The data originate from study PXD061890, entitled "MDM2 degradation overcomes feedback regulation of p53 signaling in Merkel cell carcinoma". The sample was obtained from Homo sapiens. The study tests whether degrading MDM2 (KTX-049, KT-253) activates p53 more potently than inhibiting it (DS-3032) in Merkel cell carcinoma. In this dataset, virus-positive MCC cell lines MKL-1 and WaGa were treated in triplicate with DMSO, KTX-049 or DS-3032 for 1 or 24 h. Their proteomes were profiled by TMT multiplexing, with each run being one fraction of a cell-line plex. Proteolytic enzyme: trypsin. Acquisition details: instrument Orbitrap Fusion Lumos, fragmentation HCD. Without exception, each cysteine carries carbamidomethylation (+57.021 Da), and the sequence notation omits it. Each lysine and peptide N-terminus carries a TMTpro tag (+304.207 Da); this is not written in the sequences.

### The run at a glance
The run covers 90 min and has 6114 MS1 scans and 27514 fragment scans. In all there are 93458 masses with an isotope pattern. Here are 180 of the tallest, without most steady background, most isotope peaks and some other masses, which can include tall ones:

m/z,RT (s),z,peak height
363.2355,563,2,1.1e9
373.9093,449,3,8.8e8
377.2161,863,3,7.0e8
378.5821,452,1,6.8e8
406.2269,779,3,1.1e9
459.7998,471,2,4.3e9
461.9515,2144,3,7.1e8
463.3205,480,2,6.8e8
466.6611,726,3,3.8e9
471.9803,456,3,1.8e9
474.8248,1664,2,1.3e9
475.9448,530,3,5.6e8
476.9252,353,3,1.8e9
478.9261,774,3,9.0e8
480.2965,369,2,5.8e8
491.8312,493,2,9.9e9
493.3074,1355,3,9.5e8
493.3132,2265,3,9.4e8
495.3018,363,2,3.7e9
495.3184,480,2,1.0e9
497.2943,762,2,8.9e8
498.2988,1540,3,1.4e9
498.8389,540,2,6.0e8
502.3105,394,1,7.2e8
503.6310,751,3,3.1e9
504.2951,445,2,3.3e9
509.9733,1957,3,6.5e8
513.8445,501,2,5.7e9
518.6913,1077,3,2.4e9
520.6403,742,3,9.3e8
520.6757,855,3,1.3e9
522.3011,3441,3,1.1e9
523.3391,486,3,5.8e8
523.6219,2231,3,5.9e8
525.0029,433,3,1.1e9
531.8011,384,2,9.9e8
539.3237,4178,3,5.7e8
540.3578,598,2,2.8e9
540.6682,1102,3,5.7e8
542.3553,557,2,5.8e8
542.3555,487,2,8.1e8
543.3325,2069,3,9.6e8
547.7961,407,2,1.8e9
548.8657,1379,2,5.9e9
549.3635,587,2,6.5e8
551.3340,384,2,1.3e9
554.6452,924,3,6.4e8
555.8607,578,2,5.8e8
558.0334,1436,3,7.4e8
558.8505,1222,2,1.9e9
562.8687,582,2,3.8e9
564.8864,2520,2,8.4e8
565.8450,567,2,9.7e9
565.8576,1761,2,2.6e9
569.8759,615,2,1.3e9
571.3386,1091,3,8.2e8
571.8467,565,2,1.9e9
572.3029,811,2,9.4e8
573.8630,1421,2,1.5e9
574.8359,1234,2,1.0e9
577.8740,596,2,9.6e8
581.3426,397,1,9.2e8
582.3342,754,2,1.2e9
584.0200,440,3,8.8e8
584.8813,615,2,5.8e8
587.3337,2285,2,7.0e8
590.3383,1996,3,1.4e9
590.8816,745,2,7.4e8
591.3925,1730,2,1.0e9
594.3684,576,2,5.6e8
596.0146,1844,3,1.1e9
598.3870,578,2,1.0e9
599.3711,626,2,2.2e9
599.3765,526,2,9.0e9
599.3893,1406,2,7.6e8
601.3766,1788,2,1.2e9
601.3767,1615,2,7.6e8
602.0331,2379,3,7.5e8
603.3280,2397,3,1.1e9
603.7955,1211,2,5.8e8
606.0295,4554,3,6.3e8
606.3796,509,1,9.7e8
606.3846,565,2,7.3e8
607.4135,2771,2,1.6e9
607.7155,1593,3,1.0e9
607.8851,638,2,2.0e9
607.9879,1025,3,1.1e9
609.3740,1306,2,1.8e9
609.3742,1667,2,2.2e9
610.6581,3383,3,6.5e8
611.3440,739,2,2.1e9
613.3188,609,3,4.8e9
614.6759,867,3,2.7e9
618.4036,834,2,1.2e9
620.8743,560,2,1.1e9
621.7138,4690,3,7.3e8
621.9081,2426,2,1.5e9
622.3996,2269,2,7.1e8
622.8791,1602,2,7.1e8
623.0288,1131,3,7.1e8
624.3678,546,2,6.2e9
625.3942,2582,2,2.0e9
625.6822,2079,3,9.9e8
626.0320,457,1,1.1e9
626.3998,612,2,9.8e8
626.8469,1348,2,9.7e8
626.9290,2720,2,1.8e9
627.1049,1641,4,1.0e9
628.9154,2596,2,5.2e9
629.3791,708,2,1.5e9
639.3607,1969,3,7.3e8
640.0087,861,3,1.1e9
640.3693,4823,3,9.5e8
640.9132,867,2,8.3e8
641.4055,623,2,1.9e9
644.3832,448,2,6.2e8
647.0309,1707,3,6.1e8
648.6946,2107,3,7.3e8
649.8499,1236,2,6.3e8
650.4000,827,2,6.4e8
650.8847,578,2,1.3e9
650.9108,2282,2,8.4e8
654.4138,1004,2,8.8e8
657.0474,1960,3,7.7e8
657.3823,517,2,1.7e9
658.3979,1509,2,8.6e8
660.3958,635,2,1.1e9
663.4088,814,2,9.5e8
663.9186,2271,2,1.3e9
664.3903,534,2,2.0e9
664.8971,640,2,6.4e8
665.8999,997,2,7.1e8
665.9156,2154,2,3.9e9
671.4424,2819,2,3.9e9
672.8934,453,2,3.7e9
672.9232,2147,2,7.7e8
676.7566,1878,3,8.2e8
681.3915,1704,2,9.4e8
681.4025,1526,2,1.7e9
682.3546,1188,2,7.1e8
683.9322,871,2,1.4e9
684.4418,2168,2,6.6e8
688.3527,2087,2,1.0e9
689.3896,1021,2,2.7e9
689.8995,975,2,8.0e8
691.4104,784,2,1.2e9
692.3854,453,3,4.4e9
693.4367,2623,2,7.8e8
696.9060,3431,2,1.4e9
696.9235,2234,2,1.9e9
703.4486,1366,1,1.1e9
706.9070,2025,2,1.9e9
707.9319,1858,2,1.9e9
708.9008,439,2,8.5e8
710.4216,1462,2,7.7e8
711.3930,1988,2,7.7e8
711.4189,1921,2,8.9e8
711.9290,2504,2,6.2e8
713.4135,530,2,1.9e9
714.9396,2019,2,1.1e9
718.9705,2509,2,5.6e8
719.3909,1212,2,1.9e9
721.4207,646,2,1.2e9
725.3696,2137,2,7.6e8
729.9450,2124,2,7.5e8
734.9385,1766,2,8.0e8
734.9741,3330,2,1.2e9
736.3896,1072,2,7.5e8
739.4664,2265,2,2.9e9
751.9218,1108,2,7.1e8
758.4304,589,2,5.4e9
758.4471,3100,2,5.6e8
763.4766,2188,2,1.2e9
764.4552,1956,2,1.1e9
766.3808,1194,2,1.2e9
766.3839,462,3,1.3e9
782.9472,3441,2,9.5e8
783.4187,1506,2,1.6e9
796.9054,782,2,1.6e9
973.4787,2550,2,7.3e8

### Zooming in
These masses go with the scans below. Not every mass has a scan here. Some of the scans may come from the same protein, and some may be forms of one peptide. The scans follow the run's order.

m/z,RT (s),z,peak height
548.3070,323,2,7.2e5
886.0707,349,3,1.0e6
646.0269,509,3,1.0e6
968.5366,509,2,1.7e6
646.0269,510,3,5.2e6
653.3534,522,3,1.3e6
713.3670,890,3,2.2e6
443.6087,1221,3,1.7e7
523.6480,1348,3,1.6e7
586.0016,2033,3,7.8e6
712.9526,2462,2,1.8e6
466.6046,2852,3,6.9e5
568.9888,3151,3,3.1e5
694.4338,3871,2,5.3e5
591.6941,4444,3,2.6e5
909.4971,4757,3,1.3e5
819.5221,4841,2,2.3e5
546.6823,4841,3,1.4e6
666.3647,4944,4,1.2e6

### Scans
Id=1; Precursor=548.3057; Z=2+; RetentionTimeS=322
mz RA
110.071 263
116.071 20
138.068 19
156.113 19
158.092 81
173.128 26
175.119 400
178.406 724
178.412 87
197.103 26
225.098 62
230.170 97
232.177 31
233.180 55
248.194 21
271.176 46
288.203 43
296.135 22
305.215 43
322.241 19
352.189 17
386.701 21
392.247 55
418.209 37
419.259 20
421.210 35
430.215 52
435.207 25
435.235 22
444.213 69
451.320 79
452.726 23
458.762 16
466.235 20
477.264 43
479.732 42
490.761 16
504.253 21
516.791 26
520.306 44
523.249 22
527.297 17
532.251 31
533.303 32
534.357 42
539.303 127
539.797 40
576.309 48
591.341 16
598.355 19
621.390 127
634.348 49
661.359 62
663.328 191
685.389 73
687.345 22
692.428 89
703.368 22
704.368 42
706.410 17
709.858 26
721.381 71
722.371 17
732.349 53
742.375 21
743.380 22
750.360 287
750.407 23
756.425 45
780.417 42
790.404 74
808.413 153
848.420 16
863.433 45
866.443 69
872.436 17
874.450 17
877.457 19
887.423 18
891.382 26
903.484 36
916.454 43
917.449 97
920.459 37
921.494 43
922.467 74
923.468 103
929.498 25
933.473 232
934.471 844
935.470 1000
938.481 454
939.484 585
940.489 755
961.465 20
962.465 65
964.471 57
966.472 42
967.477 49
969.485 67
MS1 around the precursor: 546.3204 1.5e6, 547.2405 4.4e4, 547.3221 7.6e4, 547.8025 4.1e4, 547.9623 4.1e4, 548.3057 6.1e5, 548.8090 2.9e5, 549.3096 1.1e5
Best candidate: SQGGSSLR
Conf.: probable
Source protein: Lysosomal alpha-mannosidase (MAN2B1, O00754)
Assignments:
158.092 → y(1)-NH3
175.119 → y(1)
271.176 → y(2)-NH3
288.203 → y(2)
305.215 → cleaved tag
392.247 → b(1)
520.306 → b(2)
539.303 → parent-H2O^2
539.797 → parent-NH3^2
576.309 → y(6)
634.348 → b(4)
687.345 → y(7)-NH3
703.368 → b(5)-H2O
704.368 → y(7)
721.381 → b(5)
780.417 → a(6)
790.404 → b(6)-H2O
808.413 → b(6)
903.484 → b(7)-H2O
921.494 → b(7)

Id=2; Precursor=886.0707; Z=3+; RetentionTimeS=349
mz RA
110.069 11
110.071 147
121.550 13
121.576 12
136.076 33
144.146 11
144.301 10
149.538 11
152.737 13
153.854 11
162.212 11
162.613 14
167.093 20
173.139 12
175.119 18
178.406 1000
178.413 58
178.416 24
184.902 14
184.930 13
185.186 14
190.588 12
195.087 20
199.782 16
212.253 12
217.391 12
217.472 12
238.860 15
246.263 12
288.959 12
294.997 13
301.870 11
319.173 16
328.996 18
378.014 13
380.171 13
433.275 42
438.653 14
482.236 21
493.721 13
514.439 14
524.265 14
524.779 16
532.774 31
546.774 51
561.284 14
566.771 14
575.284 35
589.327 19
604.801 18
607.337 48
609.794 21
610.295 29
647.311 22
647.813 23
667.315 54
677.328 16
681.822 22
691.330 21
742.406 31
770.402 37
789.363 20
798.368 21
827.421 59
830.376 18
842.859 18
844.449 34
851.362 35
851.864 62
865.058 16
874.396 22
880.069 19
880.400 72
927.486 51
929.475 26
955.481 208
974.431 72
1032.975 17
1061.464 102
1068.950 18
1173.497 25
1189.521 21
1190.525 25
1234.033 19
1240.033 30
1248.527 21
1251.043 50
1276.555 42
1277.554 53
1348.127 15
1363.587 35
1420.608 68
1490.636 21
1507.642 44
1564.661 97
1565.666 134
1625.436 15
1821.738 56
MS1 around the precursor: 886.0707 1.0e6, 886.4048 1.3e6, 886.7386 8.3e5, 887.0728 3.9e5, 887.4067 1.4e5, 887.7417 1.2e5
Best candidate: QSSYGQHGSGSSQSSGYGQYGSR
Conf.: secure
Source protein: Filaggrin-2 (FLG2, Q5D862)
Assignments:
110.071 → Imm-H
136.076 → Imm-Y
167.093 → internal-HG-CO
175.119 → y(1)
195.087 → internal-HG
319.173 → y(3)
380.171 → internal-GQHG
433.275 → b(1)
482.236 → y(4)
546.774 → b(7)^2
566.771 → b(8)-NH3^2
575.284 → b(8)^2
589.327 → b(3)-H2O
607.337 → b(3)
609.794 → b(9)-H2O^2
610.295 → y(5)
647.311 → b(10)^2
647.813 → b(10)^2 isotope
667.315 → y(6)
681.822 → b(11)-H2O^2
742.406 → a(4)
770.402 → b(4)
789.363 → b(13)-H2O^2
798.368 → b(13)^2
827.421 → b(5)
830.376 → y(7)
842.859 → y(17)-NH3^2
851.362 → y(17)^2
851.864 → y(17)^2 isotope
880.069 → parent-H2O^3
880.400 → parent-NH3^3
927.486 → a(6)
955.481 → b(6)
974.431 → y(9)
1061.464 → y(10)
1068.950 → y(21)^2
1189.521 → y(11)
1190.525 → y(11) isotope
1276.555 → y(12)
1277.554 → y(12) isotope
1363.587 → y(13)
1420.608 → y(14)
1507.642 → y(15)
1564.661 → y(16)
1565.666 → y(16) isotope

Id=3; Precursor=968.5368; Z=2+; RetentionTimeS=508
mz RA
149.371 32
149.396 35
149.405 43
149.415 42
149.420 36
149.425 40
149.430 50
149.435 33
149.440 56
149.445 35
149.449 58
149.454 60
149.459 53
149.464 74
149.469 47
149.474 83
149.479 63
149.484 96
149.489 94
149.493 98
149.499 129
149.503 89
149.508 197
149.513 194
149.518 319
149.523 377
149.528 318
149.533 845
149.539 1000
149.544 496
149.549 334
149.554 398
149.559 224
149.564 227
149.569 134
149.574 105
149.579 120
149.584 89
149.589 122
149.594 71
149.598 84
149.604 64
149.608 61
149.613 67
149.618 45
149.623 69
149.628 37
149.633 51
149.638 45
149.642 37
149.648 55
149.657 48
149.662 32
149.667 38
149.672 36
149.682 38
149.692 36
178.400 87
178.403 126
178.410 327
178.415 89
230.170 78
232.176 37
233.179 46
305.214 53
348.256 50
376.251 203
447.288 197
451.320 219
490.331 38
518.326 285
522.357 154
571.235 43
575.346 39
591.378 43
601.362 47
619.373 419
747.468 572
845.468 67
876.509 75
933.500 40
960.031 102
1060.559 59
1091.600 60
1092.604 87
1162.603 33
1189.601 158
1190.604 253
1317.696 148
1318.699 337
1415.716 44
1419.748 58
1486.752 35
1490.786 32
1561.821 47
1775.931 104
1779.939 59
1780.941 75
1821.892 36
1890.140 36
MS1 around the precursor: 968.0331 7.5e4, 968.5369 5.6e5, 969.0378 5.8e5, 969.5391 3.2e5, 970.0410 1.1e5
Best candidate: AAATPESQEPQAK
Conf.: secure
Source protein: MARCKS-related protein (MARCKSL1, P49006)
Assignments:
305.214 → cleaved tag
348.256 → a(1)
376.251 → b(1)
447.288 → b(2)
451.320 → y(1)
490.331 → a(3)
518.326 → b(3)
522.357 → y(2)
571.235 → internal-PESQE
591.378 → a(4)
601.362 → b(4)-H2O
619.373 → b(4)
747.468 → y(4)
845.468 → b(6)
876.509 → y(5)
1060.559 → b(8)
1091.600 → y(7)
1189.601 → b(9)
1317.696 → y(9)

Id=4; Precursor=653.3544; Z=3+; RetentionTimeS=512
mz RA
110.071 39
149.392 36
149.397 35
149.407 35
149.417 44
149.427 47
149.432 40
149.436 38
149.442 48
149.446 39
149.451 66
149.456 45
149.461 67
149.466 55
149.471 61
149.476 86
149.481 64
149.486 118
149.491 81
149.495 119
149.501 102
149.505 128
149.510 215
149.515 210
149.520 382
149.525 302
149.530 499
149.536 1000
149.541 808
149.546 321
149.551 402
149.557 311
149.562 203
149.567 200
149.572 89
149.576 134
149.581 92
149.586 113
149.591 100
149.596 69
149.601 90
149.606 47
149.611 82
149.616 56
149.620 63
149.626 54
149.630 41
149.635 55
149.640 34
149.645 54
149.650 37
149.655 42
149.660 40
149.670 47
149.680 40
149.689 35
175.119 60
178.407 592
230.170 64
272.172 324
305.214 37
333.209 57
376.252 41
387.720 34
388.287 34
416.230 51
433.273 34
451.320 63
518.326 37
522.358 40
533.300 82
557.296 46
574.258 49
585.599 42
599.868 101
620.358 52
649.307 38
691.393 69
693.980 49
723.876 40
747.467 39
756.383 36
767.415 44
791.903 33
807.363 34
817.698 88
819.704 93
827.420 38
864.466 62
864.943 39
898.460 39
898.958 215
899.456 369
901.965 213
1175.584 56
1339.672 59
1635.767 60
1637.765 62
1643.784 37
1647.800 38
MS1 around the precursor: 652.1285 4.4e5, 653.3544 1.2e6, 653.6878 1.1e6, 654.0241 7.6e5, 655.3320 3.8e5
Best candidate: no confident match

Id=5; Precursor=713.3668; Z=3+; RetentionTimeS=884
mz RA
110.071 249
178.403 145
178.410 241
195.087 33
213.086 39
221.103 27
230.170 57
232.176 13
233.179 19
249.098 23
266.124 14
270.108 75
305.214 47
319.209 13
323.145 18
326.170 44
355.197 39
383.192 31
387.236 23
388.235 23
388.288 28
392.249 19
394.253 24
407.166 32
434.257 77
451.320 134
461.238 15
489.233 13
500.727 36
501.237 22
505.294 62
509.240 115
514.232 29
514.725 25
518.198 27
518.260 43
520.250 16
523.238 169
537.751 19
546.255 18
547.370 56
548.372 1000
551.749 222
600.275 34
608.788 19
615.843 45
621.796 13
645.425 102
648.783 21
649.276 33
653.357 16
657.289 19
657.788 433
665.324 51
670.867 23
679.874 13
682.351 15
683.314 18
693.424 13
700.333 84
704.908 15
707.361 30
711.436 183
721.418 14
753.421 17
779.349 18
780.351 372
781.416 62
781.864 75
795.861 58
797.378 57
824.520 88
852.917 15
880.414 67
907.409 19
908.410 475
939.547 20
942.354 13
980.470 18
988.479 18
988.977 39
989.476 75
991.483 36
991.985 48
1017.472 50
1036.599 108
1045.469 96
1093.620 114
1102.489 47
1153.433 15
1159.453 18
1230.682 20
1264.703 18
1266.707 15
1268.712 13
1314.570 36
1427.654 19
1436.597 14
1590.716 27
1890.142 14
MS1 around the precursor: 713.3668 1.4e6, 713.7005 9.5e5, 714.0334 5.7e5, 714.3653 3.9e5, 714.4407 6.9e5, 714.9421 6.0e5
Best candidate: EACDQHGPDLYPK
Conf.: secure
Source protein: Oxygen-dependent coproporphyrinogen-III oxidase, mitochondrial (CPOX, P36551)
Assignments:
110.071 → Imm-H
195.087 → internal-HG
213.086 → internal-PD
266.124 → internal-QH
270.108 → internal-GPD
305.214 → cleaved tag
323.145 → internal-QHG
326.170 → internal-PDL
383.192 → internal-GPDL
407.166 → internal-HGPD
434.257 → b(1)
451.320 → y(1)
489.233 → internal-PDLY
505.294 → b(2)
514.232 → b(6)-H2O^2
514.725 → b(6)-NH3^2
523.238 → b(6)^2
548.372 → y(2)
551.749 → b(7)^2
600.275 → b(8)^2
615.843 → y(8)^2
648.783 → b(9)-H2O^2
649.276 → b(9)-NH3^2
657.788 → b(9)^2
665.324 → b(3)
670.867 → y(9)-H2O^2
679.874 → y(9)^2
693.424 → y(3)-H2O
707.361 → parent-H2O^3
711.436 → y(3)
780.351 → b(4)
795.861 → b(11)^2
824.520 → y(4)
852.917 → y(12)^2
880.414 → a(5)
908.410 → b(5)
939.547 → y(5)
1017.472 → a(6)
1036.599 → y(6)
1045.469 → b(6)
1093.620 → y(7)
1102.489 → b(7)
1230.682 → y(8)
1314.570 → b(9)
1427.654 → b(10)
1590.716 → b(11)

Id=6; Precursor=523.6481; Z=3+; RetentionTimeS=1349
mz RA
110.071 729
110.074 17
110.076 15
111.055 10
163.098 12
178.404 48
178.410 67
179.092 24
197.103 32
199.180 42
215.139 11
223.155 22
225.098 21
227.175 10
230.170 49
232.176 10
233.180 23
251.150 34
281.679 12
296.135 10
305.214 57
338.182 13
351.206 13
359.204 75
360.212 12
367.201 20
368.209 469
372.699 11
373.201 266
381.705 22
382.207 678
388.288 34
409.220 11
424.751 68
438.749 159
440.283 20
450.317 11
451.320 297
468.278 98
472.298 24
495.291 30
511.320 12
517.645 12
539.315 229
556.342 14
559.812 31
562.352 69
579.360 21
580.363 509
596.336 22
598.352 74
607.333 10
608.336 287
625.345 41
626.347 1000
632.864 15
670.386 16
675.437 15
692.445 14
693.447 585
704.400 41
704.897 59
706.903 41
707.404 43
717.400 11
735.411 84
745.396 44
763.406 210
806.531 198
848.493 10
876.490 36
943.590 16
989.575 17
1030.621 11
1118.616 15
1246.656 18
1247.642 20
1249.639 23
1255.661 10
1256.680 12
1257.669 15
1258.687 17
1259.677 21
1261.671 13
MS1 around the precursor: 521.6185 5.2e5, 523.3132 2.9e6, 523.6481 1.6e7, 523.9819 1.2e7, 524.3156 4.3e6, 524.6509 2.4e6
Best candidate: YASHLLEK
Conf.: secure
Source protein: WD repeat-containing protein 35 (WDR35, Q9P2L0)
Assignments:
110.071 → Imm-H
197.103 → internal-SH-CO
199.180 → internal-LL-CO
223.155 → internal-HL-CO
225.098 → internal-SH
227.175 → internal-LL
251.150 → internal-HL
281.679 → y(2)-H2O^2
296.135 → internal-ASH
305.214 → cleaved tag
338.182 → internal-SHL
373.201 → b(4)-H2O^2
382.207 → b(4)^2
409.220 → internal-ASHL
438.749 → b(5)^2
440.283 → a(1)
451.320 → y(1)
468.278 → b(1)
472.298 → y(5)^2
495.291 → b(6)^2
511.320 → a(2)
517.645 → parent-H2O^3
539.315 → b(2)
559.812 → b(7)^2
562.352 → y(2)-H2O
580.363 → y(2)
598.352 → a(3)
608.336 → b(3)-H2O
626.347 → b(3)
675.437 → y(3)-H2O
693.447 → y(3)
735.411 → a(4)
745.396 → b(4)-H2O
763.406 → b(4)
806.531 → y(4)
848.493 → a(5)
876.490 → b(5)
943.590 → y(5)
989.575 → b(6)
1030.621 → y(6)
1118.616 → b(7)

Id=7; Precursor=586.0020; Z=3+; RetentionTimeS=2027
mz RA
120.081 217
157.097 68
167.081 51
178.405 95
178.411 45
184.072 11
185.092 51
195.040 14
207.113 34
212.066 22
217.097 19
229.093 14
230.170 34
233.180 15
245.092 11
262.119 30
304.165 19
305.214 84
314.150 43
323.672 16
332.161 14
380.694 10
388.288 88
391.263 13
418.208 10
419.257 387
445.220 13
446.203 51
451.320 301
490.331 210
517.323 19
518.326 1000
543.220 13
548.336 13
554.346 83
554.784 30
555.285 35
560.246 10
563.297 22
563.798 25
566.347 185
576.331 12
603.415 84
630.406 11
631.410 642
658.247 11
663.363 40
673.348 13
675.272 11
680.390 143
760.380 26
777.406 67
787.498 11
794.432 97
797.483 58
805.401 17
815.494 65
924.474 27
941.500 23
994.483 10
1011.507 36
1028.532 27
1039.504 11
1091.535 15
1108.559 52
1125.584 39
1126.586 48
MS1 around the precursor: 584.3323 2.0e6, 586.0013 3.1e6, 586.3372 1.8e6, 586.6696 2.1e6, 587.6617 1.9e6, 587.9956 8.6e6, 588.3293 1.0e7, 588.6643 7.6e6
Best candidate: NVIPSFNNDK
Conf.: secure
Source protein: Transcription factor ATOH1 (ATOH1, Q92858)
Assignments:
120.081 → Imm-F
157.097 → internal-PS-CO
167.081 → internal-PS-H2O
185.092 → internal-PS
229.093 → internal-NN
262.119 → internal-FN
305.214 → cleaved tag
314.150 → internal-PSF-H2O
332.161 → internal-PSF
391.263 → a(1)
419.257 → b(1)
446.203 → internal-PSFN
451.320 → y(1)
490.331 → a(2)
518.326 → b(2)
548.336 → y(2)-H2O
554.784 → y(7)-NH3^2
555.285 → y(7)-NH3^2 isotope
560.246 → internal-PSFNN
563.297 → y(7)^2
563.798 → y(7)^2 isotope
566.347 → y(2)
603.415 → a(3)
631.410 → b(3)
663.363 → y(3)-NH3
675.272 → internal-PSFNND
680.390 → y(3)
777.406 → y(4)-NH3
787.498 → a(5)
794.432 → y(4)
797.483 → b(5)-H2O
815.494 → b(5)
924.474 → y(5)-NH3
941.500 → y(5)
1011.507 → y(6)-NH3
1028.532 → y(6)
1108.559 → y(7)-NH3
1125.584 → y(7)
1126.586 → y(7) isotope

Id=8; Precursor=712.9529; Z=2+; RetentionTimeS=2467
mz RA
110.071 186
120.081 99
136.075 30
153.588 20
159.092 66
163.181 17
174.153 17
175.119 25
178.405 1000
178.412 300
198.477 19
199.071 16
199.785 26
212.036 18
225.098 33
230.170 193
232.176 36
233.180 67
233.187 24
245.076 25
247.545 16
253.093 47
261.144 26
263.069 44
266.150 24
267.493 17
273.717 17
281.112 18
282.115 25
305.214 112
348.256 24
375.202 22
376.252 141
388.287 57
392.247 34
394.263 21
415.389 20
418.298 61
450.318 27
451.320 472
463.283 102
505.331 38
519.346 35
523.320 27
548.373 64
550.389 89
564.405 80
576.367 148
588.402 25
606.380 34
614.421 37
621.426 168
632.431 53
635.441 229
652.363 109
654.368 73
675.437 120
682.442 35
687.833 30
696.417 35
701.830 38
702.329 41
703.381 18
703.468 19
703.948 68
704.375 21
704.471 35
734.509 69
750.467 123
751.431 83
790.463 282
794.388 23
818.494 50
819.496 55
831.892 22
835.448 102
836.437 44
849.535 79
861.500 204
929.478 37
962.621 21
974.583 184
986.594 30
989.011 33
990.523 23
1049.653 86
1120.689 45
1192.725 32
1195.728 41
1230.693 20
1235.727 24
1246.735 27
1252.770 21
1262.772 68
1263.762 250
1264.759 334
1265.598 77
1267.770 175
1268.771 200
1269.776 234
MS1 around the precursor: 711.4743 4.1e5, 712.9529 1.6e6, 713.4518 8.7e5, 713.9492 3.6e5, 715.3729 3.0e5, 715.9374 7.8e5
Best candidate: ASLVDAIK
Conf.: secure
Source protein: Calmodulin-lysine N-methyltransferase (CAMKMT, Q7Z624)
Assignments:
305.214 → cleaved tag
348.256 → a(1)
376.252 → b(1)
451.320 → y(1)
463.283 → b(2)
548.373 → a(3)
564.405 → y(2)
576.367 → b(3)
635.441 → y(3)
675.437 → b(4)
703.948 → parent-H2O^2
750.467 → y(4)
790.463 → b(5)
849.535 → y(5)
861.500 → b(6)
962.621 → y(6)
974.583 → b(7)
1049.653 → y(7)
Probably co-isolated: SLTNDWEDHLAVK/3 at m/z 712.72, with b(2) 505.331, y(2) 550.389, b(3) 606.380, y(3) 621.426, y(4) 734.509, b(5) 835.448, y(6) 986.594, b(8) 1265.598

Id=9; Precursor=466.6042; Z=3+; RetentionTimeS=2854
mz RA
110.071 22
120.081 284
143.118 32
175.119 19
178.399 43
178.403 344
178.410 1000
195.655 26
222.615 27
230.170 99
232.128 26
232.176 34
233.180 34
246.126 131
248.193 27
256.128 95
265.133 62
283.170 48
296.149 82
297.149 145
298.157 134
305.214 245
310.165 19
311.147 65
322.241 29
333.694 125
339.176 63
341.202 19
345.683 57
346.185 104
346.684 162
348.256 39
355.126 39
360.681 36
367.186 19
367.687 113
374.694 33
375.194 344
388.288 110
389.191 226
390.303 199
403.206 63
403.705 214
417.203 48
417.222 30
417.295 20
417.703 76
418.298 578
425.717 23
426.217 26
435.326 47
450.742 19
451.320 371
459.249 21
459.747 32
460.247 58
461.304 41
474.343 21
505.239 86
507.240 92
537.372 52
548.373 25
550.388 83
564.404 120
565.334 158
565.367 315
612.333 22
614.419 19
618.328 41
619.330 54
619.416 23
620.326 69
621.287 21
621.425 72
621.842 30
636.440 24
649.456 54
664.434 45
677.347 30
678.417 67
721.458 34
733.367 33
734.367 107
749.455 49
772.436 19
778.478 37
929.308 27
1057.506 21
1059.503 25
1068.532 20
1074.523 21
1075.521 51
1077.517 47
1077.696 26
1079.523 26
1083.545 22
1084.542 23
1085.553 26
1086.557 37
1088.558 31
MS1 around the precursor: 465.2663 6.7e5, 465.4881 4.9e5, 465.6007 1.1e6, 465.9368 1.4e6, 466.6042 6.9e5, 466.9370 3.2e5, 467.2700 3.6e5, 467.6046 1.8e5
Best candidate: WEGGVNK
Conf.: probable
Source protein: Phytanoyl-CoA dioxygenase, peroxisomal (PHYH, O14832)
Assignments:
305.214 → cleaved tag
451.320 → y(1)
565.367 → y(2)
620.326 → b(2)
664.434 → y(3)
677.347 → b(3)
721.458 → y(4)
734.367 → b(4)
778.478 → y(5)

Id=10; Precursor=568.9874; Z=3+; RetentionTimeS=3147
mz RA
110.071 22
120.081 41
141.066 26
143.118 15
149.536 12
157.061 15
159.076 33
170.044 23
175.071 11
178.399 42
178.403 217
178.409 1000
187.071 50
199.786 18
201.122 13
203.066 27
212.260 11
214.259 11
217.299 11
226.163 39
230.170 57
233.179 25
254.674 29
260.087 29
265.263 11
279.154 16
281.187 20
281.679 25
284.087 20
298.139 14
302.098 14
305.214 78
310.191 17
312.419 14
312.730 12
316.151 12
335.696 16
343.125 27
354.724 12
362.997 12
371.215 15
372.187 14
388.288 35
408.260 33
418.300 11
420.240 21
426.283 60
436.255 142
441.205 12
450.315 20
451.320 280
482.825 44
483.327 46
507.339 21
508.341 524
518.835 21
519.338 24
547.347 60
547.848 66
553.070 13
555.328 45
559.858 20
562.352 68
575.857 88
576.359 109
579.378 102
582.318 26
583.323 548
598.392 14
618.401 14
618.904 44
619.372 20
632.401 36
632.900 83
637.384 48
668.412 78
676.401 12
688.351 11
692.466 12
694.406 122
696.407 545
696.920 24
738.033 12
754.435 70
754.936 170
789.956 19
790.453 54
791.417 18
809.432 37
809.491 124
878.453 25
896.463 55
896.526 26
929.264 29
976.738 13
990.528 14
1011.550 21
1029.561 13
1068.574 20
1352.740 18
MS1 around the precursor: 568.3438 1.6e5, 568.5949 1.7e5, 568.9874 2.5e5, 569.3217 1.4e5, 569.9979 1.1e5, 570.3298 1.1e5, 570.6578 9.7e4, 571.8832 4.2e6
Best candidate: MFILSDGEGK
Conf.: secure
Source protein: Replication protein A 14 kDa subunit (RPA3, P35244)
Assignments:
120.081 → Imm-F
159.076 → internal-GE-CO
175.071 → internal-SD-CO
187.071 → internal-GE
201.122 → internal-LS
203.066 → internal-SD
226.163 → y(1)^2
254.674 → y(2)^2
260.087 → internal-SDG
284.087 → internal-DGE-H2O
298.139 → internal-LSD-H2O
302.098 → internal-DGE
305.214 → cleaved tag
310.191 → y(3)-H2O^2
316.151 → internal-LSD
408.260 → a(1)
436.255 → b(1)
451.320 → y(1)
508.341 → y(2)
555.328 → a(2)
583.323 → b(2)
619.372 → y(3)-H2O
637.384 → y(3)
668.412 → a(3)
676.401 → y(4)-H2O
694.406 → y(4)
696.407 → b(3)
791.417 → y(5)-H2O
809.432 → y(5)
809.491 → b(4)
878.453 → y(6)-H2O
896.463 → y(6)
896.526 → b(5)
1011.550 → b(6)
1068.574 → b(7)

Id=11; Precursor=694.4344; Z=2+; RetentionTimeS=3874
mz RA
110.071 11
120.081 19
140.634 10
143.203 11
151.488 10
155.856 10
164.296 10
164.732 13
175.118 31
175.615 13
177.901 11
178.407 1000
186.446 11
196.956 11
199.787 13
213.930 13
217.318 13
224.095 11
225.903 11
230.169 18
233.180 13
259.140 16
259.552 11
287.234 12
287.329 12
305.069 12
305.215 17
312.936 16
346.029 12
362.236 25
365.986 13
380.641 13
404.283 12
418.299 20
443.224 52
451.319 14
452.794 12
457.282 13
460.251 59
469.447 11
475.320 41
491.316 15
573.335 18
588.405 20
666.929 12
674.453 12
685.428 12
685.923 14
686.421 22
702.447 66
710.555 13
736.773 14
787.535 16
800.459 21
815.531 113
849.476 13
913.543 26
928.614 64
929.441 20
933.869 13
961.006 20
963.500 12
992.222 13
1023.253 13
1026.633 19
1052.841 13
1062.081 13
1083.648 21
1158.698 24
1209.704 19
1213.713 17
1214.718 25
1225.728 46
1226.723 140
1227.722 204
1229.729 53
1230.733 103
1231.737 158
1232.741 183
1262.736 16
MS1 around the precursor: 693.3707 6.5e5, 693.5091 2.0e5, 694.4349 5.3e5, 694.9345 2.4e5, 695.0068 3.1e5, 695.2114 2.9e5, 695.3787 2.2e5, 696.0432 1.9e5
Best candidate: GILNLIPSTR
Conf.: secure
Source protein: Focadhesin (FOCAD, Q5VW36)
Assignments:
175.118 → y(1)
259.140 → y(2)-NH3
305.215 → cleaved tag
362.236 → b(1)
443.224 → y(4)-NH3
460.251 → y(4)
475.320 → b(2)
573.335 → y(5)
588.405 → b(3)
674.453 → a(4)
685.428 → parent-H2O^2
685.923 → parent-NH3^2
686.421 → y(6)
702.447 → b(4)
787.535 → a(5)
800.459 → y(7)
815.531 → b(5)
913.543 → y(8)
928.614 → b(6)
1026.633 → y(9)

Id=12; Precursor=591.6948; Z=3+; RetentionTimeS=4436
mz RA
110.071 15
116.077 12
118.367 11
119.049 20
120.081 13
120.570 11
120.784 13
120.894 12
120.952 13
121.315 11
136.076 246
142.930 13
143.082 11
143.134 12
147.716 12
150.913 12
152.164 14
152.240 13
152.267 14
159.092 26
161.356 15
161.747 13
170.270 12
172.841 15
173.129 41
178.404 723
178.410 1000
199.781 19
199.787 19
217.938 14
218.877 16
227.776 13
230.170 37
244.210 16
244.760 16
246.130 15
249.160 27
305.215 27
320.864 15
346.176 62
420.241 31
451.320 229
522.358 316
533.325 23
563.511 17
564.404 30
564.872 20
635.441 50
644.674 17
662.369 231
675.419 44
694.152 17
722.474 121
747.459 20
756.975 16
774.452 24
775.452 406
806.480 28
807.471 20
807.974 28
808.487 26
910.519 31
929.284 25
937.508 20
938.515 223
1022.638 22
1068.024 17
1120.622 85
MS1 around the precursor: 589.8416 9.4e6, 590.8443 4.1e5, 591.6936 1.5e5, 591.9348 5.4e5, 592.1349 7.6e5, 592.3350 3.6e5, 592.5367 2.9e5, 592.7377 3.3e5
Best candidate: DLELYISIAK
Conf.: secure
Source protein: Focadhesin (FOCAD, Q5VW36)
Assignments:
136.076 → Imm-Y
305.215 → cleaved tag
420.241 → b(1)
451.320 → y(1)
522.358 → y(2)
533.325 → b(2)
635.441 → y(3)
662.369 → b(3)
722.474 → y(4)
747.459 → a(4)
775.452 → b(4)
910.519 → a(5)
938.515 → b(5)
1120.622 → b(7)-H2O

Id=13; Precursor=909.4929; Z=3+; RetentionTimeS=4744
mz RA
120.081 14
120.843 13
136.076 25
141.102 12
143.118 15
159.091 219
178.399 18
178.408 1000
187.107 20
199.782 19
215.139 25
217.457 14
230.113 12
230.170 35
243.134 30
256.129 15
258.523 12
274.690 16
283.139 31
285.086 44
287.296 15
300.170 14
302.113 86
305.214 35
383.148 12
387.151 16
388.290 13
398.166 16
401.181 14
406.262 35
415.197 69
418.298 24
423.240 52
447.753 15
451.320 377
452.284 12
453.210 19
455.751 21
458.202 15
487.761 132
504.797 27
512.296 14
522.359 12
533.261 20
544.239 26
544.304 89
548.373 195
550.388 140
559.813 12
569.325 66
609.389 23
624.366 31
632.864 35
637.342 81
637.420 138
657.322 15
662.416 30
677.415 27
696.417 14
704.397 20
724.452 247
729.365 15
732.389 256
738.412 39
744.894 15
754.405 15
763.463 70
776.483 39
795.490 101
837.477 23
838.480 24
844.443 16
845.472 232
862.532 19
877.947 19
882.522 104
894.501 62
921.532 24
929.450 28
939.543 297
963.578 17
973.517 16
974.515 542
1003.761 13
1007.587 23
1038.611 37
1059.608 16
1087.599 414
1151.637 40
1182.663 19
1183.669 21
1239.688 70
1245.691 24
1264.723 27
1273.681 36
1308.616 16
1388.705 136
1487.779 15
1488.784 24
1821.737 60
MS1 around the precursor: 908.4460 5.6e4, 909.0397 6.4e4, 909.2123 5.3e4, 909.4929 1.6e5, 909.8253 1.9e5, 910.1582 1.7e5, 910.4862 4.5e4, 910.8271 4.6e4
Best candidate: TYYIELWDVGGSVGSASSVK
Conf.: secure
Source protein: Rab-like protein 3 (RABL3, Q5HYI8)
Assignments:
136.076 → Imm-Y
159.091 → Imm-W
187.107 → internal-SV
215.139 → internal-IE-CO
243.134 → internal-IE
300.170 → internal-LW
302.113 → internal-WD
305.214 → cleaved tag
401.181 → internal-WDV
406.262 → b(1)
415.197 → internal-LWD
451.320 → y(1)
458.202 → internal-WDVG
544.239 → internal-ELWD
550.388 → y(2)
569.325 → b(2)
637.420 → y(3)
704.397 → a(3)
724.452 → y(4)
732.389 → b(3)
795.490 → y(5)
845.472 → b(4)
882.522 → y(6)
921.532 → y(7)-H2O
939.543 → y(7)
974.515 → b(5)
1038.611 → y(8)
1059.608 → a(6)
1087.599 → b(6)
1182.663 → y(10)
1183.669 → y(10) isotope
1239.688 → y(11)
1245.691 → a(7)
1273.681 → b(7)
1388.705 → b(8)
1487.779 → b(9)
1488.784 → b(9) isotope

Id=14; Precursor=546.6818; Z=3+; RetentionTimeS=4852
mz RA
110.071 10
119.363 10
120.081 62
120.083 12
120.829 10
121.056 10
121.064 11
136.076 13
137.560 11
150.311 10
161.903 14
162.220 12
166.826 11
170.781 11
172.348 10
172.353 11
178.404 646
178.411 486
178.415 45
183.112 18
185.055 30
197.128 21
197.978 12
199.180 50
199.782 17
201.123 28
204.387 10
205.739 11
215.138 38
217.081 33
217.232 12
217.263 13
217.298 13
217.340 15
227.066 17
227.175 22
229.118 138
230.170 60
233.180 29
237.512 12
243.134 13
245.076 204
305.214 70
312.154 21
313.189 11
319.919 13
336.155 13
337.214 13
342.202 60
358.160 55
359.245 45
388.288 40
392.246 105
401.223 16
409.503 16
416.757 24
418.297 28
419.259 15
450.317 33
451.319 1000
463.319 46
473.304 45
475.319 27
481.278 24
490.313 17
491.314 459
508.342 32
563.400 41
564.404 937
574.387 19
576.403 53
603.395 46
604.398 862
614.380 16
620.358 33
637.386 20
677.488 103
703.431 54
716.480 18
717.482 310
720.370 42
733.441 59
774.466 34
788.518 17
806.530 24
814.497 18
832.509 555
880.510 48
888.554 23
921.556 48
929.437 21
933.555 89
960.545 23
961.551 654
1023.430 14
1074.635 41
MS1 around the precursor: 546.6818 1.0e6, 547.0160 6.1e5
Best candidate: SVLLDEILK
Conf.: secure
Source protein: WD repeat-containing protein 35 (WDR35, Q9P2L0)
Assignments:
199.180 → internal-LL-CO
201.123 → internal-LD-CO
215.138 → internal-EI-CO
217.081 → internal-DE-CO
227.066 → internal-DE-H2O
227.175 → internal-LL
229.118 → internal-LD
243.134 → internal-EI
245.076 → internal-DE
305.214 → cleaved tag
342.202 → internal-LLD
358.160 → internal-LDE
392.246 → b(1)
451.319 → y(1)
463.319 → a(2)
473.304 → b(2)-H2O
491.314 → b(2)
564.404 → y(2)
576.403 → a(3)
604.398 → b(3)
677.488 → y(3)
717.482 → b(4)
788.518 → y(4)-H2O
806.530 → y(4)
814.497 → b(5)-H2O
832.509 → b(5)
921.556 → y(5)
933.555 → a(6)
961.551 → b(6)
1074.635 → b(7)

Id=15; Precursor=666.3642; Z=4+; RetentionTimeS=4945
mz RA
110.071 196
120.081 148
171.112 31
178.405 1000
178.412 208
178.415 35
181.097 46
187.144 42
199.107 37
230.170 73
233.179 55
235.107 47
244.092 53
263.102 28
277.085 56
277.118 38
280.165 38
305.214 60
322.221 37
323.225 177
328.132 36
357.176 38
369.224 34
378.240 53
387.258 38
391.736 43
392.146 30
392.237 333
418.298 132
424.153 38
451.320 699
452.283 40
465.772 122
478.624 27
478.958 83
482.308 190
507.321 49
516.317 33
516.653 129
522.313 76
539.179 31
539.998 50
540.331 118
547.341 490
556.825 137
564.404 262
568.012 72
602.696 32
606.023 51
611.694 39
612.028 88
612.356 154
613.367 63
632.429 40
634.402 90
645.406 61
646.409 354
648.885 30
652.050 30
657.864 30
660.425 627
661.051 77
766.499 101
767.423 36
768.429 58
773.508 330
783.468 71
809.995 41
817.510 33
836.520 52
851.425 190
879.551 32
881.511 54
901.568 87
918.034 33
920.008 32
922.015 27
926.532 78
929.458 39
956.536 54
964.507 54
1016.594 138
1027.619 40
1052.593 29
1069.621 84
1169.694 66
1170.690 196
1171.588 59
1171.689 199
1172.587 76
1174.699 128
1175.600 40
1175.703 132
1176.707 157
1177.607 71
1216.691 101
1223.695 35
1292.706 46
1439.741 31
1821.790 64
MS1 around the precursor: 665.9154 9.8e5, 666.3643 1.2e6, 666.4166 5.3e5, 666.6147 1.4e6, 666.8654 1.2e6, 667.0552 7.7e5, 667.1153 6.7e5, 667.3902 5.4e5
Best candidate: IELIQDFEM[Oxidation]PTVCTTIK
Conf.: secure
Source protein: Nucleolar protein 10 (NOL10, Q9BSC4)
Assignments:
120.081 → Imm-F
305.214 → cleaved tag
357.176 → internal-IQD
392.146 → internal-DFE
418.298 → b(1)
424.153 → internal-FEM[Oxidation]
451.320 → y(1)
539.179 → internal-DFEM[Oxidation]
547.341 → b(2)
564.404 → y(2)
612.356 → y(8)^2
632.429 → a(3)
660.425 → b(3)
766.499 → y(4)
773.508 → b(4)
901.568 → b(5)
926.532 → y(5)
1016.594 → b(6)
1223.695 → y(8)
1292.706 → b(8)
1439.741 → b(9)

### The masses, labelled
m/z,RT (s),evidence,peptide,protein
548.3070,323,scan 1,SQGGSSLR,MAN2B1
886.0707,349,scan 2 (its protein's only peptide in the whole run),QSSYGQHGSGSSQSSGYGQYGSR,FLG2 (rests on one peptide)
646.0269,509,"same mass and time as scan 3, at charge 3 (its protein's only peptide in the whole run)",AAATPESQEPQAK,MARCKSL1 (rests on one peptide)
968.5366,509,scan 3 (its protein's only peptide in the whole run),AAATPESQEPQAK,MARCKSL1 (rests on one peptide)
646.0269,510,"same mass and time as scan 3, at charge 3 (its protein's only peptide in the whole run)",AAATPESQEPQAK,MARCKSL1 (rests on one peptide)
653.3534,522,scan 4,no label,-
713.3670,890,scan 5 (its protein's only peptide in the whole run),EACDQHGPDLYPK,CPOX (rests on one peptide)
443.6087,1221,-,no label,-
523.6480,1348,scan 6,YASHLLEK,WDR35
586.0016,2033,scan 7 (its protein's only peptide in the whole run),NVIPSFNNDK,ATOH1 (rests on one peptide)
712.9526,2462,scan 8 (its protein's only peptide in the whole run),ASLVDAIK,CAMKMT (rests on one peptide)
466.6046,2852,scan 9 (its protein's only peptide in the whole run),WEGGVNK,PHYH (rests on one peptide)
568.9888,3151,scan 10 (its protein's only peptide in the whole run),MFILSDGEGK,RPA3 (rests on one peptide)
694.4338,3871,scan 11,GILNLIPSTR,FOCAD
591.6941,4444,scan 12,DLELYISIAK,FOCAD
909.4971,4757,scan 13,TYYIELWDVGGSVGSASSVK,RABL3
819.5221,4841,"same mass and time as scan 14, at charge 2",SVLLDEILK,WDR35
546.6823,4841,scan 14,SVLLDEILK,WDR35
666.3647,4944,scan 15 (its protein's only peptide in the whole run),IELIQDFEM[Oxidation]PTVCTTIK,NOL10 (rests on one peptide)

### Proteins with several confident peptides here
- Scans 6 and 14: 2 peptides of WD repeat-containing protein 35 (WDR35, Q9P2L0). These scans cover residues 645-653 and 920-927 of its 1181 residues.
- Scans 11 and 12: 2 peptides of Focadhesin (FOCAD, Q5VW36). These scans cover residues 87-96 and 1549-1558 of its 1801 residues.